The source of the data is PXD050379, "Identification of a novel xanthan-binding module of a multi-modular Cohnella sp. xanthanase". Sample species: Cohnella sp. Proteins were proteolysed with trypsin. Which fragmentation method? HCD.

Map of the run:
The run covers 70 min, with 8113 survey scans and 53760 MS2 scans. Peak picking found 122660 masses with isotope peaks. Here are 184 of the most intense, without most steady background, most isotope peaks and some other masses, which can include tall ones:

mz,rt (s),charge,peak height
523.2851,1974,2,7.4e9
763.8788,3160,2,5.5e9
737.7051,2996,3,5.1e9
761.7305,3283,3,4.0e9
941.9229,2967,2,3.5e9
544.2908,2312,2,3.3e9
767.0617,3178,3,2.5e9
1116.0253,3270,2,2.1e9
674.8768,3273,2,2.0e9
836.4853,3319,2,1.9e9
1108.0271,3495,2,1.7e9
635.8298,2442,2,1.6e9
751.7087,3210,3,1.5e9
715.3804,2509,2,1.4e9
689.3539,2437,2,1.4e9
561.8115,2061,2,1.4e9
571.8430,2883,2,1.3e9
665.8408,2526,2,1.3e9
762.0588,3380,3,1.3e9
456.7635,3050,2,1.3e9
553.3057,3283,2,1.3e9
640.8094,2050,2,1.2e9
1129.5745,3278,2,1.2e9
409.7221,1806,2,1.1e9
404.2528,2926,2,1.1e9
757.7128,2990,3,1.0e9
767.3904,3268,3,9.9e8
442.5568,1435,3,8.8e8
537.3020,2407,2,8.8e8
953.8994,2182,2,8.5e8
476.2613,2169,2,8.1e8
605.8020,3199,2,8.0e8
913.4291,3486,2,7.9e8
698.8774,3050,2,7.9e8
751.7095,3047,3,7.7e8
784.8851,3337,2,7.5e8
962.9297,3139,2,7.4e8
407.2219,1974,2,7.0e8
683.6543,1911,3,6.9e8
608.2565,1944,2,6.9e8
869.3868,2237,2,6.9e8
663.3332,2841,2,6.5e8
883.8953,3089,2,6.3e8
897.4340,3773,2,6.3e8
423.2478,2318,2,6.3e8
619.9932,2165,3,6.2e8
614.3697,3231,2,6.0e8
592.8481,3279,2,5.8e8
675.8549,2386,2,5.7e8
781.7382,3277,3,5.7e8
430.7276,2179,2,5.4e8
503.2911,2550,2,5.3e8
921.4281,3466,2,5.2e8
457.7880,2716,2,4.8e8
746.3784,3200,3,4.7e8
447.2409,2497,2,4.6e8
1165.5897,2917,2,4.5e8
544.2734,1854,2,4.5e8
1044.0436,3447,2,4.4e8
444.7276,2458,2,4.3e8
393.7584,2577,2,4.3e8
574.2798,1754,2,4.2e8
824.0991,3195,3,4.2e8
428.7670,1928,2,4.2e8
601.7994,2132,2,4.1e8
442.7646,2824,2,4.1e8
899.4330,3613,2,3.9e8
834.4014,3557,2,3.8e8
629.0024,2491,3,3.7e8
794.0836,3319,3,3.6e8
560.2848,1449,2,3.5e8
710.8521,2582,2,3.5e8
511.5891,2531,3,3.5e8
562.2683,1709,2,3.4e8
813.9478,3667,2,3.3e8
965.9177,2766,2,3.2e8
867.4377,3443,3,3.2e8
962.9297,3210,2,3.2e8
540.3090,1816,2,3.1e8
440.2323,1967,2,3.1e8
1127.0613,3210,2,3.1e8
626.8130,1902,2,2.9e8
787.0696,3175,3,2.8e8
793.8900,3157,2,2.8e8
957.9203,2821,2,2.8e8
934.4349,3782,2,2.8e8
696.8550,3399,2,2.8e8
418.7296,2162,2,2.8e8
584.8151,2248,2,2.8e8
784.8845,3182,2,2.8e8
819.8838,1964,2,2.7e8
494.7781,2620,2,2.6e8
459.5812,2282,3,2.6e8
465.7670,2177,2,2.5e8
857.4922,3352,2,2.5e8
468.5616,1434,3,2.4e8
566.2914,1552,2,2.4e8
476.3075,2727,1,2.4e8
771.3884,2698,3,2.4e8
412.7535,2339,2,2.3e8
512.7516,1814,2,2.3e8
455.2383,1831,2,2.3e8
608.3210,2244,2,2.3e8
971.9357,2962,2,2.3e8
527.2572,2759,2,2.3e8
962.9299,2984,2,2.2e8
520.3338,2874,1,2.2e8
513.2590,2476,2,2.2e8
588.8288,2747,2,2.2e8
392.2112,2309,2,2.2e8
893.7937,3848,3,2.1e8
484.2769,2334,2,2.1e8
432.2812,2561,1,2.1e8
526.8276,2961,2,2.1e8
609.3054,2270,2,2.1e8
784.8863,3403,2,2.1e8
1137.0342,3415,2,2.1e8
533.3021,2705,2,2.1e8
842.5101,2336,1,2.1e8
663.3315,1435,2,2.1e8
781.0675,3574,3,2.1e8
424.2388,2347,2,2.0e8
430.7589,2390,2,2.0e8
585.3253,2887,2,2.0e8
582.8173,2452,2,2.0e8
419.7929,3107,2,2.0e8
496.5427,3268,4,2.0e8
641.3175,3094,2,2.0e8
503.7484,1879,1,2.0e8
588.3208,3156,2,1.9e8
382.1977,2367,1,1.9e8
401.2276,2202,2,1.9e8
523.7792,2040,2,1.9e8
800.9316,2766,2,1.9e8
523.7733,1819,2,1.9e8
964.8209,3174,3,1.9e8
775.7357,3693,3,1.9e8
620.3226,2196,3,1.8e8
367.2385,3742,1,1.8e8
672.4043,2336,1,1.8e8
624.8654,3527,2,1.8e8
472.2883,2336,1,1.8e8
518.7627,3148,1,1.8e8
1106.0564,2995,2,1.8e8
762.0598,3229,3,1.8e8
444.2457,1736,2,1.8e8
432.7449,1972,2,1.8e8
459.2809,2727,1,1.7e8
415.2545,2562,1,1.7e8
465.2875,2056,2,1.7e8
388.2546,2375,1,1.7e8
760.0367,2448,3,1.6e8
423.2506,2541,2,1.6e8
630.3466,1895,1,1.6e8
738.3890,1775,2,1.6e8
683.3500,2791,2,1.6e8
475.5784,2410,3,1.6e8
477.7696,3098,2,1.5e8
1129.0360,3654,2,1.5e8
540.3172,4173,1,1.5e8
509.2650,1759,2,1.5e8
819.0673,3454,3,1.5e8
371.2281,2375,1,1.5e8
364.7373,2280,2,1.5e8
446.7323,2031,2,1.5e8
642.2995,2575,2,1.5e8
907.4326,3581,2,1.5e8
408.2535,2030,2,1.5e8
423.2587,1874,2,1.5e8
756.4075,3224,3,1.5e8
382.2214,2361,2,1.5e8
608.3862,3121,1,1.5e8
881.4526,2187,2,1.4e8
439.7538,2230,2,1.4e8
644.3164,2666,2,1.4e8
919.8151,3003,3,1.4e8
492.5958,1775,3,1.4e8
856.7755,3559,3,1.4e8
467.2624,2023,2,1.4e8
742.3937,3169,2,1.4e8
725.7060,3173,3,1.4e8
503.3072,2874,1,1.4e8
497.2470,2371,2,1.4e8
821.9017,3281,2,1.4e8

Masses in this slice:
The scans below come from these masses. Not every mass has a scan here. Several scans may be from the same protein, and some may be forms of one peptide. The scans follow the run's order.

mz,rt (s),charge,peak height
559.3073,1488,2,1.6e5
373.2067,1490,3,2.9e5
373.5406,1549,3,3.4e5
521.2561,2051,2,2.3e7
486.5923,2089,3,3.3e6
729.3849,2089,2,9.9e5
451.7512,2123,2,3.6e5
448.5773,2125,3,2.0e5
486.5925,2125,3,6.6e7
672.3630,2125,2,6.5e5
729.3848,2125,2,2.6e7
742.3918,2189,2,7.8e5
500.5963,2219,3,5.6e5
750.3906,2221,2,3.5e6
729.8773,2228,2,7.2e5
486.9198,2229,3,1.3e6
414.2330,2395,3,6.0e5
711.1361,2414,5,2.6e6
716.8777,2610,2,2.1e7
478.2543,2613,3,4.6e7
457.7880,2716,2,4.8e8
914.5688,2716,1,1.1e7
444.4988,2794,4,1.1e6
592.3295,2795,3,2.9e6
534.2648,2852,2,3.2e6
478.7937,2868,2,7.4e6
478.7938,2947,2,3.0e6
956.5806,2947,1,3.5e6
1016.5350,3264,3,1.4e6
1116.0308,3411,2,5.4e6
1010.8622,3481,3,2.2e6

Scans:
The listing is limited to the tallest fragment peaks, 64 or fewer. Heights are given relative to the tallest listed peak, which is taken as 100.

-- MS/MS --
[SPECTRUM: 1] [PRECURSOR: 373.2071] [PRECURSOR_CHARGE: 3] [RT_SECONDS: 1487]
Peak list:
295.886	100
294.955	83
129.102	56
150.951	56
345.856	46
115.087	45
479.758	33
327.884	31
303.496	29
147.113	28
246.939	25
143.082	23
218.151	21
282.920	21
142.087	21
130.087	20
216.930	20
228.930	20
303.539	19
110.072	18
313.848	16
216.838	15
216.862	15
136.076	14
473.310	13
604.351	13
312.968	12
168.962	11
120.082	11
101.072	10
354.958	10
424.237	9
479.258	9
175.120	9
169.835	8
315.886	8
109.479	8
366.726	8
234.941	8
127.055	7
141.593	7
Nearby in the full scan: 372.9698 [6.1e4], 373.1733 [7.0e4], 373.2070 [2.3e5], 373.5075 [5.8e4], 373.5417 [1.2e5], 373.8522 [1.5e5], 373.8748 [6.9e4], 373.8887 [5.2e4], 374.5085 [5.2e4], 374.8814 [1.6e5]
Peak annotations:
mz,ion
129.102,y1-H2O
115.087,a2
479.758,y9-NH3 2+
147.113,y1
143.082,b2
218.151,y2
130.087,y1-NH3
473.310,y5
604.351,y6
101.072,Imm-Q
424.237,y8 2+
366.726,y7 2+
Possible peptides:
1. AAQDKMGVVAK (firm)
From: Peptide ABC transporter substrate-binding protein (KB449_21935, A0ABT6TL90, Cohnella hashimotonis)

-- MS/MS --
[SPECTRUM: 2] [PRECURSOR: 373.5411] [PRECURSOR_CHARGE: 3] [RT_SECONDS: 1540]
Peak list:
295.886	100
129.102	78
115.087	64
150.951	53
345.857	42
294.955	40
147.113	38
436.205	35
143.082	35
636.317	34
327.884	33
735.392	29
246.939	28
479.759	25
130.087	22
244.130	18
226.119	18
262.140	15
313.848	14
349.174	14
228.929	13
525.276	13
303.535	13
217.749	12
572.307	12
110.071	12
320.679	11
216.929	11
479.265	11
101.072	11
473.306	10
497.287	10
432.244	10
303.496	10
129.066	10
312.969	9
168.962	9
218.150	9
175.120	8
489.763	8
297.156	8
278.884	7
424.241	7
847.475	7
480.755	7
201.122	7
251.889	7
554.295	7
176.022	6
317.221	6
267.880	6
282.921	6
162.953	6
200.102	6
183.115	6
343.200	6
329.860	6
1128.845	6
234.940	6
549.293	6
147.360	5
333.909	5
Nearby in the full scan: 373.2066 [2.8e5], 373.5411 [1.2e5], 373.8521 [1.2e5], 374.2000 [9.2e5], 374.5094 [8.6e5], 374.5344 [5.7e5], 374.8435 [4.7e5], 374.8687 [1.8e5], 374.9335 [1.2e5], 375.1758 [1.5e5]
Peak annotations:
mz,ion
129.102,y1-H2O
115.087,a2
147.113,y1
143.082,b2
479.759,y9-NH3 2+
130.087,y1-NH3
479.265,y9-H2O 2+
101.072,Imm-Q
473.306,y5
218.150,y2
424.241,y8 2+
847.475,y8
201.122,y2-NH3
317.221,y3
Possible peptides:
1. AAQDKMGVVAK as its M+1 isotope (firm)
From: Peptide ABC transporter substrate-binding protein (KB449_21935, A0ABT6TL90, Cohnella hashimotonis)

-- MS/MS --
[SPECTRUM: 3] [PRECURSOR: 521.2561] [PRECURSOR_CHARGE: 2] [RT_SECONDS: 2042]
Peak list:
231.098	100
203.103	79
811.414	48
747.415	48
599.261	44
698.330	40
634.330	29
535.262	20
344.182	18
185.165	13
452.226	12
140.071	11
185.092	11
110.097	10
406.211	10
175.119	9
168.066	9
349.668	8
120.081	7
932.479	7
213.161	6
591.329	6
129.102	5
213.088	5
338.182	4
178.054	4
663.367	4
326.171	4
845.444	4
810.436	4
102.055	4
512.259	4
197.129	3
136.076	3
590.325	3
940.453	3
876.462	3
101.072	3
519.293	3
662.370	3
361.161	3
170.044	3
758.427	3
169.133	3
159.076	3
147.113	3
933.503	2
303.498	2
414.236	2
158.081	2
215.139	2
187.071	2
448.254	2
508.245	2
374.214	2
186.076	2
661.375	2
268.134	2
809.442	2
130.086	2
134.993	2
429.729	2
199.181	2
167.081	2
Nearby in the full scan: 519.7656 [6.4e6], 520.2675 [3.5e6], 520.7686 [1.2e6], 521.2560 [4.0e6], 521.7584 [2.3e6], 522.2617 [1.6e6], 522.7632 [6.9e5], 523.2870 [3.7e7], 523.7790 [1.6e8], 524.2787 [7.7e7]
Peak annotations:
mz,ion
231.098,b2
203.103,a2
811.414,y6
747.415,y6-CH4SO
599.261,y4
698.330,y5
634.330,y5-CH4SO
535.262,y4-CH4SO
344.182,b3
185.165,LV-CO internal
452.226,y3
406.211,y6 2+
175.119,y1
349.668,y5 2+
213.161,LV internal
213.088,b2-H2O
338.182,y2
326.171,b3-H2O
102.055,Imm-E
136.076,Imm-Y
940.453,y7
876.462,y7-CH4SO
374.214,y6-CH4SO 2+
Possible peptides:
1. TELVM(ox)NYR (firm)
From: Peptide ABC transporter substrate-binding protein (KB449_21935, A0ABT6TL90, Cohnella hashimotonis)

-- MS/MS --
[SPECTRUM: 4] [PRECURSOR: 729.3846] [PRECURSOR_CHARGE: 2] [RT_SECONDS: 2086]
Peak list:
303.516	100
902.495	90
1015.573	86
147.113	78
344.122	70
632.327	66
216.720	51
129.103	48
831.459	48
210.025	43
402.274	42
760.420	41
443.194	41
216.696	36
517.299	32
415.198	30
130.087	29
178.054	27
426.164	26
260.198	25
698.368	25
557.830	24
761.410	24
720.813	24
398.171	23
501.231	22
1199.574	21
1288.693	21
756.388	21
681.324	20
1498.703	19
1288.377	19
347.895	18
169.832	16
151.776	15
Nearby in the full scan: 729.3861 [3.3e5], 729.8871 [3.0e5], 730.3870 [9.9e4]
Peak annotations:
mz,ion
902.495,y9
1015.573,y10
147.113,y1
344.122,b4
632.327,y6
129.103,y1-H2O
831.459,y8
402.274,y4
760.420,y7
443.194,b5
517.299,y5
130.087,y1-NH3
426.164,b5-NH3
260.198,y2
557.830,y11 2+
681.324,b8-NH3
Possible peptides:
1. GGNDVLAAKDDAAIK (firm)
From: Peptide ABC transporter substrate-binding protein (KB449_21935, A0ABT6TL90, Cohnella hashimotonis)

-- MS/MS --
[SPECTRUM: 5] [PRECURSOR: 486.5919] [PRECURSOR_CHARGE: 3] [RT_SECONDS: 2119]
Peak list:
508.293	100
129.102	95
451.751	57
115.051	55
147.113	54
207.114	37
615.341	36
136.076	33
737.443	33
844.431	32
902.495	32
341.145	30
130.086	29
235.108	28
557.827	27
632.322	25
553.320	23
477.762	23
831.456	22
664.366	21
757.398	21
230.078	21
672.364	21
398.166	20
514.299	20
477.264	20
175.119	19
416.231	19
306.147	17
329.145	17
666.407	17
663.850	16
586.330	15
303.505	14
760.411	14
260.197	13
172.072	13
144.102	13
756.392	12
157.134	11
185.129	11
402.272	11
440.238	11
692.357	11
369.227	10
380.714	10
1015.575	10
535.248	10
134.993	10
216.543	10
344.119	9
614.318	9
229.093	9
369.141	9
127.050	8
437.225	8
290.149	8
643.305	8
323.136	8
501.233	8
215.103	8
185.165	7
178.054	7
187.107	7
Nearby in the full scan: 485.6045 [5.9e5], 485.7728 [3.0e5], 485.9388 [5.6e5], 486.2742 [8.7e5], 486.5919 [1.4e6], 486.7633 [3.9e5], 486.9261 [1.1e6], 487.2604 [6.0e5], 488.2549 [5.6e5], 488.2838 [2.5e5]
Same neutral mass as scan 4, in a different charge state. Recurring here: that scan's y1, y2, y4, y6, y8, y9, y10 and y11 2+.
Peak annotations:
mz,ion
508.293,y10 2+
129.102,y1-H2O
451.751,y9 2+
115.051,b2
147.113,y1
615.341,y12 2+
902.495,y9
130.086,y1-NH3
557.827,y11 2+
632.322,y6
831.456,y8
230.078,ND internal
672.364,y13 2+
416.231,y8 2+
329.145,NDV internal
663.850,y13-NH3 2+
260.197,y2
172.072,GN internal
157.134,LA-CO internal
185.129,LA internal
402.272,y4
692.357,y14-NH3 2+
380.714,y7 2+
1015.575,y10
344.119,b4
614.318,y6-H2O
229.093,b3
215.103,DV internal
187.107,DV-CO internal
Possible peptides:
1. GGNDVLAAKDDAAIK (firm)
From: Peptide ABC transporter substrate-binding protein (KB449_21935, A0ABT6TL90, Cohnella hashimotonis)

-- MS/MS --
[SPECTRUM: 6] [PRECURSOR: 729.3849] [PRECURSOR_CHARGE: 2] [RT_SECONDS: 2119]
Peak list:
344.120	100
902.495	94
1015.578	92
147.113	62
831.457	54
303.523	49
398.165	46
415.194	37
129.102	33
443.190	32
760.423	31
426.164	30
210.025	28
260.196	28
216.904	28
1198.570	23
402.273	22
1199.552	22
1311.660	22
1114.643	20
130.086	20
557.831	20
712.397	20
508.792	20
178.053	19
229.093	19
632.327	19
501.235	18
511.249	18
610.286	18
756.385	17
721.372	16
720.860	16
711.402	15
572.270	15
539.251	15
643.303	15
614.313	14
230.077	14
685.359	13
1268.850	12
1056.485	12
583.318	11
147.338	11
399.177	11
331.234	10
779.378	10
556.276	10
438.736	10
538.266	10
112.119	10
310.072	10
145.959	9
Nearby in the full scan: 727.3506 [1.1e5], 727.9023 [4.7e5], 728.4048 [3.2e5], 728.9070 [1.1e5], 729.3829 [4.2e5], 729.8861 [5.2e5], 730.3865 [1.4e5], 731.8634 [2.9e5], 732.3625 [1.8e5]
The same precursor as scan 4. Shared peaks include scan 4's y2, y4, y6, y7, y8, y9, y10 and y11 2+.
Peak annotations:
mz,ion
344.120,b4
902.495,y9
1015.578,y10
147.113,y1
831.457,y8
415.194,a5
129.102,y1-H2O
443.190,b5
760.423,y7
426.164,b5-NH3
260.196,y2
1198.570,b13
402.273,y4
1311.660,b14
1114.643,y11
130.086,y1-NH3
557.831,y11 2+
229.093,b3
632.327,y6
610.286,b7-NH3
720.860,parent-NH3 2+
539.251,b6-NH3
614.313,y6-H2O
230.077,ND internal
1056.485,b11
331.234,y3
556.276,b6
538.266,b6-H2O
Possible peptides:
1. GGNDVLAAKDDAAIK (firm)
From: Peptide ABC transporter substrate-binding protein (KB449_21935, A0ABT6TL90, Cohnella hashimotonis)

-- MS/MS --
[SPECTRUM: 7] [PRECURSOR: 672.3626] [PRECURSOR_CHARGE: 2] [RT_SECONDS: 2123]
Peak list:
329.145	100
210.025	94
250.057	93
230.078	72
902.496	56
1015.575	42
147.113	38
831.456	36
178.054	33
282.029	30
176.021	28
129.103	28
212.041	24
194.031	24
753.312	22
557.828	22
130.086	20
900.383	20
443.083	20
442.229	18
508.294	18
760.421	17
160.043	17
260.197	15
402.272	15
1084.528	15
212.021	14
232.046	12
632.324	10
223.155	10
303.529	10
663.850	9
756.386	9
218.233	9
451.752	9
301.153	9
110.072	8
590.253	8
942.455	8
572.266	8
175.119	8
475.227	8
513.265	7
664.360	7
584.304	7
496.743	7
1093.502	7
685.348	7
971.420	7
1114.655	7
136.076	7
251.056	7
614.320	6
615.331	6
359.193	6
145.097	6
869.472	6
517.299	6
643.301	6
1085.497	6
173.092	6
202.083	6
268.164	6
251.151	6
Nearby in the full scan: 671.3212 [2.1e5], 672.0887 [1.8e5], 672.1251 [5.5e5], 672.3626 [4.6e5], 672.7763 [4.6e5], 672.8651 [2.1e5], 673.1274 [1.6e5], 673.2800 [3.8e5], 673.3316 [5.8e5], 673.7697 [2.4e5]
Relative to scan 5, this peptide measures about 114.04 Da lighter. The two peak together, so the shorter may have broken off the longer in the ion source. Shared peaks include that scan's y4, y6, y8, y9, y9 2+, y10, y10 2+ and y11 2+. Shifted by that mass: that scan's b4 to 230.078 (b2 here).
Peak annotations:
mz,ion
329.145,b3
230.078,b2
902.496,y9
1015.575,y10
147.113,y1
831.456,y8
129.103,y1-H2O
557.828,y11 2+
130.086,y1-NH3
442.229,b4
508.294,y10 2+
760.421,y7
260.197,y2
402.272,y4
1084.528,b11
632.324,y6
663.850,parent-NH3 2+
451.752,y9 2+
301.153,a3
942.455,b9
513.265,b5
584.304,b6
1114.655,y11
614.320,y6-H2O
517.299,y5
202.083,a2
Possible peptides:
1. NDVLAAKDDAAIK (firm)
From: Peptide ABC transporter substrate-binding protein (KB449_21935, A0ABT6TL90, Cohnella hashimotonis)

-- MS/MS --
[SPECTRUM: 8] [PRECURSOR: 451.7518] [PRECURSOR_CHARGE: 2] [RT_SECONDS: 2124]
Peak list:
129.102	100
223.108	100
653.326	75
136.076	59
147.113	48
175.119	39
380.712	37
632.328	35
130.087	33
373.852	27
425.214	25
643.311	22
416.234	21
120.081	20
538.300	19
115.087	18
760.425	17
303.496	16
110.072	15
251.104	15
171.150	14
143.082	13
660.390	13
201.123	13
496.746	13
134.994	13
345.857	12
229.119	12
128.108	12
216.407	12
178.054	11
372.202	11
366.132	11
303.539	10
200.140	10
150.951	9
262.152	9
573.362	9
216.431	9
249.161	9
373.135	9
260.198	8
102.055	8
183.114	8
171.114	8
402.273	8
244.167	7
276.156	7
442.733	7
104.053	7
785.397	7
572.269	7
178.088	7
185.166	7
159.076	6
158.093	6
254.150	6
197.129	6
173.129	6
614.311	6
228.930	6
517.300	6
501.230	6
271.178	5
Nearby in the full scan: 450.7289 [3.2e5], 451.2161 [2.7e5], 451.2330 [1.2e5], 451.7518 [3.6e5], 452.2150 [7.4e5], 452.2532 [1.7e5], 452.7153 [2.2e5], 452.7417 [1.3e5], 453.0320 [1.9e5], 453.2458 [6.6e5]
Compared with scan 7, this peptide measures about 441.22 Da lighter. The two peak together, so the shorter may have broken off the longer in the ion source. Recurring here: that scan's y1, y2, y4, y5, y6 and y7. Moved by the same mass: scan 7's b6 to 143.082 (b2 here), b9 to 501.230 (b5 here), b11 to 643.311 (b7 here).
Peak annotations:
mz,ion
129.102,y1-H2O
147.113,y1
380.712,y7 2+
632.328,y6
130.087,y1-NH3
643.311,b7
416.234,y8 2+
115.087,a2
760.425,y7
143.082,b2
372.202,y7-NH3 2+
373.135,DDAA internal
260.198,y2
402.273,y4
572.269,b6
254.150,b3-NH3
614.311,y6-H2O
517.300,y5
501.230,b5
271.178,b3
Possible peptides:
1. AAKDDAAIK (firm)
From: Peptide ABC transporter substrate-binding protein (KB449_21935, A0ABT6TL90, Cohnella hashimotonis)

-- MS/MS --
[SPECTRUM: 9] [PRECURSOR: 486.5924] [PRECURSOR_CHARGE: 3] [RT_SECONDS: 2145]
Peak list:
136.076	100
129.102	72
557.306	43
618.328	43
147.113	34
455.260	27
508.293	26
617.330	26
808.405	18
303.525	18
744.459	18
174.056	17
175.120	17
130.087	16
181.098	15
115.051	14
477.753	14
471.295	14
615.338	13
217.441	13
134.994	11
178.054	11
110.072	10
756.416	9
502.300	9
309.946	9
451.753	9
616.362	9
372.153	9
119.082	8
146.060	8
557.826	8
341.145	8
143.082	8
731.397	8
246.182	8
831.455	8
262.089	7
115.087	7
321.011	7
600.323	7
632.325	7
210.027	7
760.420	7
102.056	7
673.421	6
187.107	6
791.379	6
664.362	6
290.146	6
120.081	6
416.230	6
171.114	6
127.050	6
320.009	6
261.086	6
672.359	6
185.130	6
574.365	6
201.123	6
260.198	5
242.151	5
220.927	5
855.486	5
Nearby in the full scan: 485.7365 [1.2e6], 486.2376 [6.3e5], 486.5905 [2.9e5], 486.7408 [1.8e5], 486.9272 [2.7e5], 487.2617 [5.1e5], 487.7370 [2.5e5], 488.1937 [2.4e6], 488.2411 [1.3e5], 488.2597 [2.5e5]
Same neutral mass as scan 6, at another charge and at about the same time. Recurring here: that scan's y1, y2, y6, y7, y8 and y11 2+.
Peak annotations:
mz,ion
129.102,y1-H2O
147.113,y1
508.293,y10 2+
130.087,y1-NH3
115.051,b2
615.338,y12 2+
451.753,y9 2+
557.826,y11 2+
831.455,y8
632.325,y6
760.420,y7
416.230,y8 2+
672.359,y13 2+
260.198,y2
Possible peptides:
1. GGNDVLAAKDDAAIK (firm)
From: Peptide ABC transporter substrate-binding protein (KB449_21935, A0ABT6TL90, Cohnella hashimotonis)

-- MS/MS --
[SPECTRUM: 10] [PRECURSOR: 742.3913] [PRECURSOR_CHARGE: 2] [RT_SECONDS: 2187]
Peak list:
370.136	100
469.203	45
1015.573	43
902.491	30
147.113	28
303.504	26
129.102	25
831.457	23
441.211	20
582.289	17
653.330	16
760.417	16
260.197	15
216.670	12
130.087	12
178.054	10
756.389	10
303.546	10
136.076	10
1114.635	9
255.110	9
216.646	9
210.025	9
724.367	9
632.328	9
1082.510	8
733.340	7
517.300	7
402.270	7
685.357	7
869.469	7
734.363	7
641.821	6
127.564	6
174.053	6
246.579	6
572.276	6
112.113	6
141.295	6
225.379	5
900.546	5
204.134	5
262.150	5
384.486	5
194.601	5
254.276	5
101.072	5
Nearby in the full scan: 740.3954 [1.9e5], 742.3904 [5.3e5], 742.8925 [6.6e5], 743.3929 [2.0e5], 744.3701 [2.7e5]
Compared with scan 9, this peptide measures about 26.01 Da heavier. Recurring here: that scan's y1, y2, y6, y7 and y8.
Peak annotations:
mz,ion
370.136,b4
469.203,b5
1015.573,y10
902.491,y9
147.113,y1
129.102,y1-H2O
831.457,y8
441.211,a5
582.289,b6
653.330,b7
760.417,y7
260.197,y2
130.087,y1-NH3
1114.635,y11
255.110,b3
724.367,b8
632.328,y6
1082.510,b11
517.300,y5
402.270,y4
Possible peptides:
1. (+26)-GGNDVLAAKDDAAIK (good)
From: Peptide ABC transporter substrate-binding protein (KB449_21935, A0ABT6TL90, Cohnella hashimotonis)

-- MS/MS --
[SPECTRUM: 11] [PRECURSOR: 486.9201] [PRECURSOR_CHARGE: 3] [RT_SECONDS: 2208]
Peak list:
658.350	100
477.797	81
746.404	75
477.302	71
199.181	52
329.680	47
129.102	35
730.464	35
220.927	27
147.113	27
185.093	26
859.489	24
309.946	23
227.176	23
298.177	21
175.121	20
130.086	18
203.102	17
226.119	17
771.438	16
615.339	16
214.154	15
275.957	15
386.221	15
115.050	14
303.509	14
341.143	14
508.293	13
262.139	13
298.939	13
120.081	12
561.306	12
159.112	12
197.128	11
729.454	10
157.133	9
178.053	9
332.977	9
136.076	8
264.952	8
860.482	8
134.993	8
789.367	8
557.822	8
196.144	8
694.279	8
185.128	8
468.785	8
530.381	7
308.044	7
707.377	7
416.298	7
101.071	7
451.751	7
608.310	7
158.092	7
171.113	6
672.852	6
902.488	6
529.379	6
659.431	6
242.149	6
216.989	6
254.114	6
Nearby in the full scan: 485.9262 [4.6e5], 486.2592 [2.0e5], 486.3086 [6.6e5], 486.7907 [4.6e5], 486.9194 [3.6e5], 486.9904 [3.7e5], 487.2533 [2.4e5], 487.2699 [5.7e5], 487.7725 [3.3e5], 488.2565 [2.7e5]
Compared with scan 9, this peptide measures about 0.98 Da heavier. Shared peaks include scan 9's b2, y1, y9 2+, y10 2+, y11 2+ and y12 2+. Moved by the same mass, divided by the ion's charge: that scan's y13 2+ to 672.852.
Peak annotations:
mz,ion
129.102,y1-H2O
147.113,y1
130.086,y1-NH3
615.339,y12 2+
115.050,b2
508.293,y10 2+
557.822,y11 2+
451.751,y9 2+
672.852,y13 2+
902.488,y9
Possible peptides:
1. GGN(deam)DVLAAKDDAAIK (good)
From: Peptide ABC transporter substrate-binding protein (KB449_21935, A0ABT6TL90, Cohnella hashimotonis)

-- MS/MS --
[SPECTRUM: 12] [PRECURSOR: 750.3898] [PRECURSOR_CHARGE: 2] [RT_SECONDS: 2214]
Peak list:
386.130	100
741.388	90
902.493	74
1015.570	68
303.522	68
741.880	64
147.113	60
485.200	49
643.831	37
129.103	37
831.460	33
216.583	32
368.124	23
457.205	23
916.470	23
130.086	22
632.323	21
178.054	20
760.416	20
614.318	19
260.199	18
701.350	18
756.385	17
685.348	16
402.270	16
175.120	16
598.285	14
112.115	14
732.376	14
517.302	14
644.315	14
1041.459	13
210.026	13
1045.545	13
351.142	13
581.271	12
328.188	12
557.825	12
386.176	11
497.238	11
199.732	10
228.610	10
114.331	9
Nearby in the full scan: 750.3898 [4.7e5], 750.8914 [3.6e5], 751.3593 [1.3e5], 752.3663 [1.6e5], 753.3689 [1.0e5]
Relative to scan 9, this peptide measures about 42.01 Da heavier. The peaks in common include scan 9's y1, y2, y6, y7, y8 and y11 2+.
Peak annotations:
mz,ion
386.130,b4
741.388,parent-H2O 2+
902.493,y9
1015.570,y10
741.880,parent-NH3 2+
147.113,y1
485.200,b5
129.103,y1-H2O
831.460,y8
368.124,b4-H2O
457.205,a5
130.086,y1-NH3
632.323,y6
760.416,y7
614.318,y6-H2O
260.199,y2
402.270,y4
598.285,b6
517.302,y5
328.188,DVL internal
557.825,y11 2+
Possible peptides:
1. (ac)-GGNDVLAAKDDAAIK (good)
From: Peptide ABC transporter substrate-binding protein (KB449_21935, A0ABT6TL90, Cohnella hashimotonis)

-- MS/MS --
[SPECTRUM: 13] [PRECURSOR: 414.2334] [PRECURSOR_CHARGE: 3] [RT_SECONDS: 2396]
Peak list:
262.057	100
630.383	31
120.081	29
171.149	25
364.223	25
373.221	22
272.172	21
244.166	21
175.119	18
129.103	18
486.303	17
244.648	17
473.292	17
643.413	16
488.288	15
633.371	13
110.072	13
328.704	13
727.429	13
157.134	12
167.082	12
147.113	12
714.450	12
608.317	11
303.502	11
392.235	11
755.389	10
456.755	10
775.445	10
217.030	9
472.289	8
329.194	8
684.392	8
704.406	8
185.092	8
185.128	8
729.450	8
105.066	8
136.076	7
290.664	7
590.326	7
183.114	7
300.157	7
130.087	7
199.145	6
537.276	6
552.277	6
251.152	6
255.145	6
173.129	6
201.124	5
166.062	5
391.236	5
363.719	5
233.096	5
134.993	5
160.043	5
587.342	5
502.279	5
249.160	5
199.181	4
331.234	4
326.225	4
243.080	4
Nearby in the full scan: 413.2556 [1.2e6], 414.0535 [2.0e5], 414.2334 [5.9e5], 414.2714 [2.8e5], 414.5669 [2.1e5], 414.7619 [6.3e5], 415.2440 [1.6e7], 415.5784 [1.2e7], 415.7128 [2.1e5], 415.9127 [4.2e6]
Peak annotations:
mz,ion
120.081,Imm-F
373.221,y3
272.172,y2
175.119,y1
486.303,y4
633.371,y5
110.072,Imm-H
608.317,b6
755.389,b7
456.755,y8 2+
775.445,y7
704.406,y6
537.276,b5
255.145,y2-NH3
Possible peptides:
1. SQIHAAFITPR (firm)
From: DUF4962 domain-containing protein (KB449_22400, A0ABT6TLW3, Cohnella hashimotonis)

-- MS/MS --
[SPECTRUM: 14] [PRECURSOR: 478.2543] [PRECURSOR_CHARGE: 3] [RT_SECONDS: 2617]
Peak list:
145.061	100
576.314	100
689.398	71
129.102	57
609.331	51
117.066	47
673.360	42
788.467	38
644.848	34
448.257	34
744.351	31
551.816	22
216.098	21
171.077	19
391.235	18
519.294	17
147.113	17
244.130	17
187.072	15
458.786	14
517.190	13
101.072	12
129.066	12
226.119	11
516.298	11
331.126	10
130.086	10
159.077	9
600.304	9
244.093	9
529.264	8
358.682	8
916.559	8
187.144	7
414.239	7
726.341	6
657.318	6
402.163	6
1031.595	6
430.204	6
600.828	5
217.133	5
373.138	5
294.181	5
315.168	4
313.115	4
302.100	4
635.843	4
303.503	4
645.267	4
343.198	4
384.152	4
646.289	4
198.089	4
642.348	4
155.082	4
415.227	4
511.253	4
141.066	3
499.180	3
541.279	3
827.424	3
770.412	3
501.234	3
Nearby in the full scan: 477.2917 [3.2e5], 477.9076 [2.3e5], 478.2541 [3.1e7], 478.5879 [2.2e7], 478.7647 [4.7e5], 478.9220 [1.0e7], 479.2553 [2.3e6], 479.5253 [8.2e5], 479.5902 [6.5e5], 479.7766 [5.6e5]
Peak annotations:
mz,ion
145.061,b2
576.314,y6
689.398,y7
129.102,y1-H2O
609.331,y12 2+
117.066,a2
673.360,y14 2+
788.467,y8
644.848,y13 2+
448.257,y4
744.351,b8
551.816,y11 2+
216.098,b3
391.235,y3
519.294,y5
147.113,y1
244.130,DK internal
187.072,AD internal
458.786,y9 2+
517.190,b6
101.072,GA-CO internal
129.066,GA internal
226.119,AGP internal
516.298,y10 2+
331.126,b4
130.086,y1-NH3
159.077,AD-CO internal
244.093,GAD internal
916.559,y9
726.341,b8-H2O
402.163,b5
1031.595,y10
373.138,ADAD internal
294.181,y2
315.168,ADK internal
313.115,b4-H2O
302.100,DAD internal
635.843,y13-H2O 2+
343.198,DKV internal
384.152,b5-H2O
198.089,b3-H2O
155.082,GP internal
499.180,b6-H2O
Possible peptides:
1. SGADADKVLGAGPFK (firm)
From: Peptide ABC transporter substrate-binding protein (KB449_21935, A0ABT6TL90, Cohnella hashimotonis)

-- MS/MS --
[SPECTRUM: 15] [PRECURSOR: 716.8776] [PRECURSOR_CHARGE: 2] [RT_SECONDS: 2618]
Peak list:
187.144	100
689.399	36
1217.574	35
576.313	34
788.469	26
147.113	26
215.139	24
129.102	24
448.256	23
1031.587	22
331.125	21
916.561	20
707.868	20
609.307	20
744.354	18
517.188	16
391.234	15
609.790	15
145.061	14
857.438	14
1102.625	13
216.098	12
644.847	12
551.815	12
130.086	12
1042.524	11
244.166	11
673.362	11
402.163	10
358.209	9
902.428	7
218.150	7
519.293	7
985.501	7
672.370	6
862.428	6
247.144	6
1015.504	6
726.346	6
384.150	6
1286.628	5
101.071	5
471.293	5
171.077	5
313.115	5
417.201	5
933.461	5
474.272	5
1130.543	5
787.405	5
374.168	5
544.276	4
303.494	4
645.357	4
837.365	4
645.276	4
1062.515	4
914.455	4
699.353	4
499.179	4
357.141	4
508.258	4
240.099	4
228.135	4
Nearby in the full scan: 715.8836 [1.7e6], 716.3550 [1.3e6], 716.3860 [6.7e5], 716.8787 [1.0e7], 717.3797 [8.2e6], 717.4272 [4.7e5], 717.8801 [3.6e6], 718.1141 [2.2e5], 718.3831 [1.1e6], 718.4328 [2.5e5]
Same neutral mass as scan 14, at another charge and at about the same time. Shared peaks include that scan's y6, y7, y8, y9, y10, y11 2+, y13 2+ and y14 2+.
Peak annotations:
mz,ion
689.399,y7
576.313,y6
788.469,y8
147.113,y1
129.102,y1-H2O
448.256,y4
1031.587,y10
331.125,b4
916.561,y9
707.868,parent-H2O 2+
744.354,b8
517.188,b6
391.234,y3
145.061,b2
857.438,b9
1102.625,y11
216.098,b3
644.847,y13 2+
551.815,y11 2+
130.086,y1-NH3
1042.524,b12
673.362,y14 2+
402.163,b5
519.293,y5
985.501,b11
672.370,y7-NH3
726.346,b8-H2O
384.150,b5-H2O
1286.628,b14
313.115,b4-H2O
374.168,a5
645.276,b7
914.455,b10
499.179,b6-H2O
Possible peptides:
1. SGADADKVLGAGPFK (firm)
From: Peptide ABC transporter substrate-binding protein (KB449_21935, A0ABT6TL90, Cohnella hashimotonis)

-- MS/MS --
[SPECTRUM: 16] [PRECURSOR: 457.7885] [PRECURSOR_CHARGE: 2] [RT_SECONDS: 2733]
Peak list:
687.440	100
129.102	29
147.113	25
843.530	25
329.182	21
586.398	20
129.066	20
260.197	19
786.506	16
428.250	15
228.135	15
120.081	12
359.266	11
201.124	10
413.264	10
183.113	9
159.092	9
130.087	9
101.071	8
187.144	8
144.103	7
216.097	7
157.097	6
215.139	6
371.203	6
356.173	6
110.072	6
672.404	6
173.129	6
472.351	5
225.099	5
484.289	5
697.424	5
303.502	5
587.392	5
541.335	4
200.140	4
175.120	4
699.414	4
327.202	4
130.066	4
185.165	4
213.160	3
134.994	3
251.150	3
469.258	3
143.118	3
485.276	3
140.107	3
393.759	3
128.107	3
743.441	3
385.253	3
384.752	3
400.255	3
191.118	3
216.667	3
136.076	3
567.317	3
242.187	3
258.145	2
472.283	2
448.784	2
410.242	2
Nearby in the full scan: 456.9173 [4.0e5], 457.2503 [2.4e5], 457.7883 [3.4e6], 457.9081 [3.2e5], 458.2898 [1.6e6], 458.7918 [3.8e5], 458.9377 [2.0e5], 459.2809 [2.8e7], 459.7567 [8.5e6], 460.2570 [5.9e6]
Peak annotations:
mz,ion
687.440,y6
129.102,y1-H2O
147.113,y1
329.182,b3
586.398,y5
786.506,y7
428.250,VTIN internal
228.135,b2
359.266,y3
201.124,VT internal
183.113,VT-H2O internal
130.087,y1-NH3
101.071,a1
187.144,TI-CO internal
215.139,TI internal
173.129,VT-CO internal
200.140,a2
327.202,NLV internal
185.165,LV-CO internal
213.160,LV internal
393.759,y7 2+
384.752,y7-H2O 2+
448.784,parent-H2O 2+
Possible peptides:
1. QVTINLVK (good)
2. QVTINVLK (speculative)
These differ by one swap of neighbours.
From: a variant or close relative of Peptide ABC transporter substrate-binding protein (KB449_21935, A0ABT6TL90, Cohnella hashimotonis)

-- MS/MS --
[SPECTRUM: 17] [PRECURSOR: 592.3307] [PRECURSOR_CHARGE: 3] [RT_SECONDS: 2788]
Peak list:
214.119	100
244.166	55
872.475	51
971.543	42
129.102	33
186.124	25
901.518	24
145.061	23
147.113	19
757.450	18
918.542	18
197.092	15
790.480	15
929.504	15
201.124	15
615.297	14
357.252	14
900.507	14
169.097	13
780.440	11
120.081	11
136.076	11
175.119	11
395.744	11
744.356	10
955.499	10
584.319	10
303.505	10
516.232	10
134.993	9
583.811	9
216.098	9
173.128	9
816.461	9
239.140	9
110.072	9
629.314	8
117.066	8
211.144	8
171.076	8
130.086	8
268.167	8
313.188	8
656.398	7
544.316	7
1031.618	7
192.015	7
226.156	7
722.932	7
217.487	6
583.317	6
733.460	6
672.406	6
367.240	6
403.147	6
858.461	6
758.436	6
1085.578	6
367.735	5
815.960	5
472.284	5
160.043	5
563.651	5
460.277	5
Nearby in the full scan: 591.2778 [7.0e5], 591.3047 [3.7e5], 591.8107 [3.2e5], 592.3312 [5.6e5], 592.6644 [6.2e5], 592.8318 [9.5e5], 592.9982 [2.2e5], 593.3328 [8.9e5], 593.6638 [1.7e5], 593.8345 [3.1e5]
Compared with scan 14, this peptide measures about 342.23 Da heavier. The peaks in common include scan 14's b2, b3, b8 and y1. Moved by the same mass, divided by the ion's charge: that scan's y3 to 733.460 (y6 here), y4 to 790.480 (y7 here), y6 to 918.542 (y9 here), y7 to 1031.618 (y10 here), y11 2+ to 722.932 (y14 2+ here).
Peak annotations:
mz,ion
129.102,y1-H2O
901.518,y9-NH3
145.061,b2
147.113,y1
918.542,y9
790.480,y7
780.440,y15 2+
120.081,Imm-F
395.744,y7 2+
744.356,b8
216.098,b3
816.461,y16 2+ isotope
117.066,a2
130.086,y1-NH3
1031.618,y10
722.932,y14 2+
733.460,y6
367.240,y6 2+
815.960,y16 2+
Possible peptides:
1. SGADADKVLGAGPFKLTK (good)
From: Peptide ABC transporter substrate-binding protein (KB449_21935, A0ABT6TL90, Cohnella hashimotonis)
Probable second peptide in the scan: VNVDTDAIIPK (2+, m/z 592.83): b2 214.119, y2 244.166, b3 313.188, y3 357.252, y6 656.398, y7 757.450, y8 872.475, y9 971.543, y10 1085.578

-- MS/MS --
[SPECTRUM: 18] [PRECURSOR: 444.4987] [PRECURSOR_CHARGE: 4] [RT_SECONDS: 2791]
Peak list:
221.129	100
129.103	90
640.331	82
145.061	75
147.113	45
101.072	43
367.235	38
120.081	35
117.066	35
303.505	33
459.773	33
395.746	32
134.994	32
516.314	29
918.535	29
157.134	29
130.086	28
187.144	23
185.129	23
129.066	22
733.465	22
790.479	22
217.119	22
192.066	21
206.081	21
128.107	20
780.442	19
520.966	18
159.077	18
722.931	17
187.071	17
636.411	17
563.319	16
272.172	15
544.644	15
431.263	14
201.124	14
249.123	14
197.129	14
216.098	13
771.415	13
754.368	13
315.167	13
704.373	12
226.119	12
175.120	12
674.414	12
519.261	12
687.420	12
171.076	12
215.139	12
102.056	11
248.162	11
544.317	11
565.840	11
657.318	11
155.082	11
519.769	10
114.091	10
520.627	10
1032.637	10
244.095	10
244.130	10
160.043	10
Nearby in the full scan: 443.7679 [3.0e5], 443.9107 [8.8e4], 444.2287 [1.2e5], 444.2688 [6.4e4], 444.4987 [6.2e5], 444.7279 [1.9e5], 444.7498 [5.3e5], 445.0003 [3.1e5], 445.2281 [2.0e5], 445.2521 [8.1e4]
Same neutral mass as scan 17, in a different charge state and at about the same time. Shared peaks include that scan's y1, y6, y6 2+, y7, y7 2+, y9, y14 2+ and y15 2+.
Peak annotations:
mz,ion
129.103,y1-H2O
145.061,b2
147.113,y1
367.235,y6 2+
120.081,Imm-F
117.066,a2
459.773,y9 2+
395.746,y7 2+
516.314,y10 2+
918.535,y9
130.086,y1-NH3
733.465,y6
790.479,y7
780.442,y15 2+
520.966,y15 3+ isotope
722.931,y14 2+
636.411,y5
563.319,y17 3+
431.263,y8 2+
216.098,b3
315.167,ADK internal
226.119,AGP internal
687.420,y13 2+
248.162,y2
544.317,y16 3+
565.840,y11 2+
520.627,y15 3+
244.095,GAD internal
Possible peptides:
1. SGADADKVLGAGPFKLTK (firm)
From: Peptide ABC transporter substrate-binding protein (KB449_21935, A0ABT6TL90, Cohnella hashimotonis)

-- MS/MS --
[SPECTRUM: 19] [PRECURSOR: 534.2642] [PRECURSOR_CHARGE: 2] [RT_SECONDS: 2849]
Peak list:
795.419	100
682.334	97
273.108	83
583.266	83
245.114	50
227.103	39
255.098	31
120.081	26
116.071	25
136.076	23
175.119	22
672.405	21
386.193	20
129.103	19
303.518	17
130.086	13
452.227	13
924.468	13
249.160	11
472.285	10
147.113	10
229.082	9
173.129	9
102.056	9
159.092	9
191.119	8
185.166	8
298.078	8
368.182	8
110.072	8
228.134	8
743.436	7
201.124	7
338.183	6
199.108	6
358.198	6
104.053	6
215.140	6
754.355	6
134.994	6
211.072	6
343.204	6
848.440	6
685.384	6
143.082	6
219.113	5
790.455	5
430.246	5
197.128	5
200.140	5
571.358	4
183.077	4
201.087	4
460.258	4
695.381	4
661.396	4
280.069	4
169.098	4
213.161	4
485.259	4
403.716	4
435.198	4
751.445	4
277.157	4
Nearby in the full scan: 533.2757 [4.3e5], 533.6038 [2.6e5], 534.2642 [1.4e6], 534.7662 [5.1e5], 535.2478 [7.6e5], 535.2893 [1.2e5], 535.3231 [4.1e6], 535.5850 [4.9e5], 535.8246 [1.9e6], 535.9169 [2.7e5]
Compared with scan 3, this peptide measures about 26.02 Da heavier. The peaks in common include scan 3's y1, y2 and y3.
Peak annotations:
mz,ion
795.419,y6
682.334,y5
273.108,b2
583.266,y4
245.114,a2
255.098,b2-H2O
116.071,a1
136.076,Imm-Y
175.119,y1
386.193,b3
452.227,y3
924.468,y7
102.056,Imm-E
185.166,LV-CO internal
368.182,b3-H2O
338.183,y2
358.198,a3
104.053,Imm-M
213.161,LV internal
485.259,b4
435.198,y3-NH3
Possible peptides:
1. (ac)-TELVMNYR (fair)
From: Peptide ABC transporter substrate-binding protein (KB449_21935, A0ABT6TL90, Cohnella hashimotonis), if the peptide is right

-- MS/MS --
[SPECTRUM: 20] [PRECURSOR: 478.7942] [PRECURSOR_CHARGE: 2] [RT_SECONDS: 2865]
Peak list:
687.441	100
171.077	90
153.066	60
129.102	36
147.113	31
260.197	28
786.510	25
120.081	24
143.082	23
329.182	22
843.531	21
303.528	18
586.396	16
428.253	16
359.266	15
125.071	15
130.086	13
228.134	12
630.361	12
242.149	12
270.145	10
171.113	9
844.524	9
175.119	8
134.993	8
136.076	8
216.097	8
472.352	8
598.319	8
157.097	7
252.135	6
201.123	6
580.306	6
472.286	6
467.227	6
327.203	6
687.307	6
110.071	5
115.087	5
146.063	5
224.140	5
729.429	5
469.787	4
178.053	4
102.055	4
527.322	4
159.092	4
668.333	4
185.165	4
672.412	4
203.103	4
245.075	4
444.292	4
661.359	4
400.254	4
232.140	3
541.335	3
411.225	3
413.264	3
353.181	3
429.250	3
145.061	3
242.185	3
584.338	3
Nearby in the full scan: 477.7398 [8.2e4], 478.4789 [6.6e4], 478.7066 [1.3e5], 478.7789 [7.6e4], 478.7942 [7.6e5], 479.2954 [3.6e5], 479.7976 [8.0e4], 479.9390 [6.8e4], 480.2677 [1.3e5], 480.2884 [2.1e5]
Relative to scan 16, the neutral mass is about 42.01 Da heavier. Recurring here: that scan's y1, y3, y5, y6 and y7. Moved by the same mass: that scan's b2 to 270.145.
Peak annotations:
mz,ion
687.441,y6
171.077,b1
129.102,y1-H2O
147.113,y1
786.510,y7
143.082,a1
329.182,TIN internal
586.396,y5
428.253,VTIN internal
359.266,y3
130.086,y1-NH3
228.134,IN internal
242.149,a2
270.145,b2
598.319,b5
252.135,b2-H2O
201.123,VT internal
580.306,b5-H2O
327.203,NLV internal
469.787,parent-H2O 2+
353.181,b3-H2O
Possible peptides:
1. (ac)-QVTINLVK (fair)
2. (ac)-QVTNILVK (speculative)
These differ by one swap of neighbours.
From: a variant or close relative of Peptide ABC transporter substrate-binding protein (KB449_21935, A0ABT6TL90, Cohnella hashimotonis), if the peptide is right

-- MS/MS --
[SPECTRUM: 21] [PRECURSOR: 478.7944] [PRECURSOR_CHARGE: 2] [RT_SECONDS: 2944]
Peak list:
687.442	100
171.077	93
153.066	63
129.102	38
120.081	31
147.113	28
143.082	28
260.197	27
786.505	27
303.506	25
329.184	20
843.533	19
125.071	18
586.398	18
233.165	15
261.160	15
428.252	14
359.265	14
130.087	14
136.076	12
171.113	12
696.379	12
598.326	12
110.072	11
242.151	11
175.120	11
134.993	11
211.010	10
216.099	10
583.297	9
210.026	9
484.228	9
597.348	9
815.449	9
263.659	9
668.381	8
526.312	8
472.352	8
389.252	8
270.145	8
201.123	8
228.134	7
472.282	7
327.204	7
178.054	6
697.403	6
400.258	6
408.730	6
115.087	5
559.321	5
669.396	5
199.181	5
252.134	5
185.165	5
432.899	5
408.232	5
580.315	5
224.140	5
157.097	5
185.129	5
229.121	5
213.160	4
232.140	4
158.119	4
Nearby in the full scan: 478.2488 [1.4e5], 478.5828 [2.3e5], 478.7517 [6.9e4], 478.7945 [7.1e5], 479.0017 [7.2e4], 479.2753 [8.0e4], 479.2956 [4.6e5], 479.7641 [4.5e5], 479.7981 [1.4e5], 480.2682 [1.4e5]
Compared with scan 16, this peptide measures about 42.01 Da heavier. Shared peaks include that scan's y1, y3, y5, y6 and y7. Shifted by that mass: scan 16's b2 to 270.145.
Peak annotations:
mz,ion
687.442,y6
171.077,b1
129.102,y1-H2O
147.113,y1
143.082,a1
786.505,y7
329.184,TIN internal
586.398,y5
428.252,VTIN internal
359.265,y3
130.087,y1-NH3
598.326,b5
242.151,a2
270.145,b2
327.204,NLV internal
252.134,b2-H2O
580.315,b5-H2O
Possible peptides:
1. (ac)-QVTINLVK (good)
From: a variant or close relative of Peptide ABC transporter substrate-binding protein (KB449_21935, A0ABT6TL90, Cohnella hashimotonis)

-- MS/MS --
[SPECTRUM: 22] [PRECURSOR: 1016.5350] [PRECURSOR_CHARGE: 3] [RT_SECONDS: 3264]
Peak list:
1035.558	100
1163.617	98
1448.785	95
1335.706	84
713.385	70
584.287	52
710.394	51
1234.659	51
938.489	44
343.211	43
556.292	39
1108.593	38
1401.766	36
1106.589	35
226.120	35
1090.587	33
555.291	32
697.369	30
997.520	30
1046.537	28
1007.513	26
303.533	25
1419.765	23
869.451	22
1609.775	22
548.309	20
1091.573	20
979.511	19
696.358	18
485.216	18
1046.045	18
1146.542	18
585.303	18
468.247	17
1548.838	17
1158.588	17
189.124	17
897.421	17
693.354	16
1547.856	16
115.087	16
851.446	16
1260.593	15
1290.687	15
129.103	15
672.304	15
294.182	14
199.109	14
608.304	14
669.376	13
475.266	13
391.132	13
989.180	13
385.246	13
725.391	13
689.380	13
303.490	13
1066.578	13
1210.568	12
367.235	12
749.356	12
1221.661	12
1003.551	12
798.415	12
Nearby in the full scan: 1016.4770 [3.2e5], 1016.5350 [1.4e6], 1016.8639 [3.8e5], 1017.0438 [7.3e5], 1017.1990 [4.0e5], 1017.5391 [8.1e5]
Peak annotations:
mz,ion
1035.558,b9
713.385,b6
938.489,b8
1106.589,b10
1609.775,b15
696.358,b6-NH3
1146.542,b22-NH3 2+
1290.687,b12
129.103,y1-H2O
Possible peptides:
1. LDKDLQPQPALADGM(ox)PTISEDGLVYTIK as its M+3 isotope (tentative)
From: Peptide ABC transporter substrate-binding protein (KB449_21935, A0ABT6TL90, Cohnella hashimotonis), if the peptide is right

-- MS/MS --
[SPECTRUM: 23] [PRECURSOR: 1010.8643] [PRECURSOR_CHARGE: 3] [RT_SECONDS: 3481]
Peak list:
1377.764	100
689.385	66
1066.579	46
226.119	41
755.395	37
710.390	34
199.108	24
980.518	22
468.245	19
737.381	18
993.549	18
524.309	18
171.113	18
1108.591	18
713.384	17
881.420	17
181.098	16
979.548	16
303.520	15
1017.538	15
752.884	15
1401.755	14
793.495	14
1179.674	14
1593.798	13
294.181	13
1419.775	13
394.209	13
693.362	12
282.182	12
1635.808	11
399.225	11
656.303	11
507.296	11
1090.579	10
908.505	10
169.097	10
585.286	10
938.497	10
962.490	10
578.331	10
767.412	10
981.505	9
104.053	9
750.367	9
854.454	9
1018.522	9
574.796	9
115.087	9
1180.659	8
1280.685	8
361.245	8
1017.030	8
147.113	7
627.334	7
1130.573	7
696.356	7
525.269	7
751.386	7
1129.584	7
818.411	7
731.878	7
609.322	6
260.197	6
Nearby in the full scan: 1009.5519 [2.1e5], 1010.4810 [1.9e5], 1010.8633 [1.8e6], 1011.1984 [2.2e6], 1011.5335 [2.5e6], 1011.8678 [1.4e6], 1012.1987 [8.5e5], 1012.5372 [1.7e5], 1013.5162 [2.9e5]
Peak annotations:
mz,ion
524.309,y4
713.384,b6
1017.538,b9-H2O
1593.798,b15
908.505,y8
938.497,b8
104.053,Imm-M
1018.522,b9-NH3
361.245,y3
147.113,y1
696.356,b6-NH3
731.878,b14 2+
260.197,y2
Possible peptides:
1. LDKDLQPQPALADGMPTISEDGLVYTIK as its M+2 isotope (good)
From: Peptide ABC transporter substrate-binding protein (KB449_21935, A0ABT6TL90, Cohnella hashimotonis)

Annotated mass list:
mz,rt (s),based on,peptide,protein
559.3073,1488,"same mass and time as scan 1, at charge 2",AAQDKMGVVAK,Peptide ABC transporter substrate-binding protein (A0ABT6TL90)
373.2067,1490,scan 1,AAQDKMGVVAK,Peptide ABC transporter substrate-binding protein (A0ABT6TL90)
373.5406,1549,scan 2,AAQDKMGVVAK as its M+1 isotope,Peptide ABC transporter substrate-binding protein (A0ABT6TL90)
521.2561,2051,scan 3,TELVM(ox)NYR,Peptide ABC transporter substrate-binding protein (A0ABT6TL90)
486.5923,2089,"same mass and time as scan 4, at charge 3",GGNDVLAAKDDAAIK,Peptide ABC transporter substrate-binding protein (A0ABT6TL90)
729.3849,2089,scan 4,GGNDVLAAKDDAAIK,Peptide ABC transporter substrate-binding protein (A0ABT6TL90)
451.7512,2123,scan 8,AAKDDAAIK,Peptide ABC transporter substrate-binding protein (A0ABT6TL90)
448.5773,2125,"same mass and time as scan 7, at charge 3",NDVLAAKDDAAIK,Peptide ABC transporter substrate-binding protein (A0ABT6TL90)
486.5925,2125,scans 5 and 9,GGNDVLAAKDDAAIK,Peptide ABC transporter substrate-binding protein (A0ABT6TL90)
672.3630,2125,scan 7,NDVLAAKDDAAIK,Peptide ABC transporter substrate-binding protein (A0ABT6TL90)
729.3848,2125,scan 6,GGNDVLAAKDDAAIK,Peptide ABC transporter substrate-binding protein (A0ABT6TL90)
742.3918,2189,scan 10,(+26)-GGNDVLAAKDDAAIK,Peptide ABC transporter substrate-binding protein (A0ABT6TL90)
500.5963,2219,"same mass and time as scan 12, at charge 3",(ac)-GGNDVLAAKDDAAIK,Peptide ABC transporter substrate-binding protein (A0ABT6TL90)
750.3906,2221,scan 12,(ac)-GGNDVLAAKDDAAIK,Peptide ABC transporter substrate-binding protein (A0ABT6TL90)
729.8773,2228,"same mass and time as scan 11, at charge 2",GGN(deam)DVLAAKDDAAIK,Peptide ABC transporter substrate-binding protein (A0ABT6TL90)
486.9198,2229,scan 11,GGN(deam)DVLAAKDDAAIK,Peptide ABC transporter substrate-binding protein (A0ABT6TL90)
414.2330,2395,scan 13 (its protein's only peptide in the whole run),SQIHAAFITPR,DUF4962 domain-containing protein (A0ABT6TLW3) (rests on one peptide)
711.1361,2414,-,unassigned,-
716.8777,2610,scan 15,SGADADKVLGAGPFK,Peptide ABC transporter substrate-binding protein (A0ABT6TL90)
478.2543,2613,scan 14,SGADADKVLGAGPFK,Peptide ABC transporter substrate-binding protein (A0ABT6TL90)
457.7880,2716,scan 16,QVTINLVK,a variant or close relative of Peptide ABC transporter substrate-binding protein (A0ABT6TL90)
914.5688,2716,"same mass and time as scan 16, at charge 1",QVTINLVK,a variant or close relative of Peptide ABC transporter substrate-binding protein (A0ABT6TL90)
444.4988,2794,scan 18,SGADADKVLGAGPFKLTK,Peptide ABC transporter substrate-binding protein (A0ABT6TL90)
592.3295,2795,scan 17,SGADADKVLGAGPFKLTK,Peptide ABC transporter substrate-binding protein (A0ABT6TL90)
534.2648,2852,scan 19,(ac)-TELVMNYR (uncertain),"Peptide ABC transporter substrate-binding protein (A0ABT6TL90), if the peptide is right"
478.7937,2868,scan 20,(ac)-QVTINLVK (uncertain),"a variant or close relative of Peptide ABC transporter substrate-binding protein (A0ABT6TL90), if the peptide is right"
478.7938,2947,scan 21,(ac)-QVTINLVK,a variant or close relative of Peptide ABC transporter substrate-binding protein (A0ABT6TL90)
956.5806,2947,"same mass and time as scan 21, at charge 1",(ac)-QVTINLVK,a variant or close relative of Peptide ABC transporter substrate-binding protein (A0ABT6TL90)
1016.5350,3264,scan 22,LDKDLQPQPALADGM(ox)PTISEDGLVYTIK as its M+3 isotope (only a guess),"Peptide ABC transporter substrate-binding protein (A0ABT6TL90), if the peptide is right"
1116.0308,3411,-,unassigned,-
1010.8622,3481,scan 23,LDKDLQPQPALADGMPTISEDGLVYTIK as its M+2 isotope,Peptide ABC transporter substrate-binding protein (A0ABT6TL90)

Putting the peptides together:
- Scans 1, 2, 3, 4, 5, 6, 7, 8, 9, 10, 11, 12, 14, 15, 16, 17, 18, 21 and 23: 9 peptides of Peptide ABC transporter substrate-binding protein (KB449_21935, A0ABT6TL90, Cohnella hashimotonis) or of its close relatives. Scans 19, 20 and 22 may belong here too.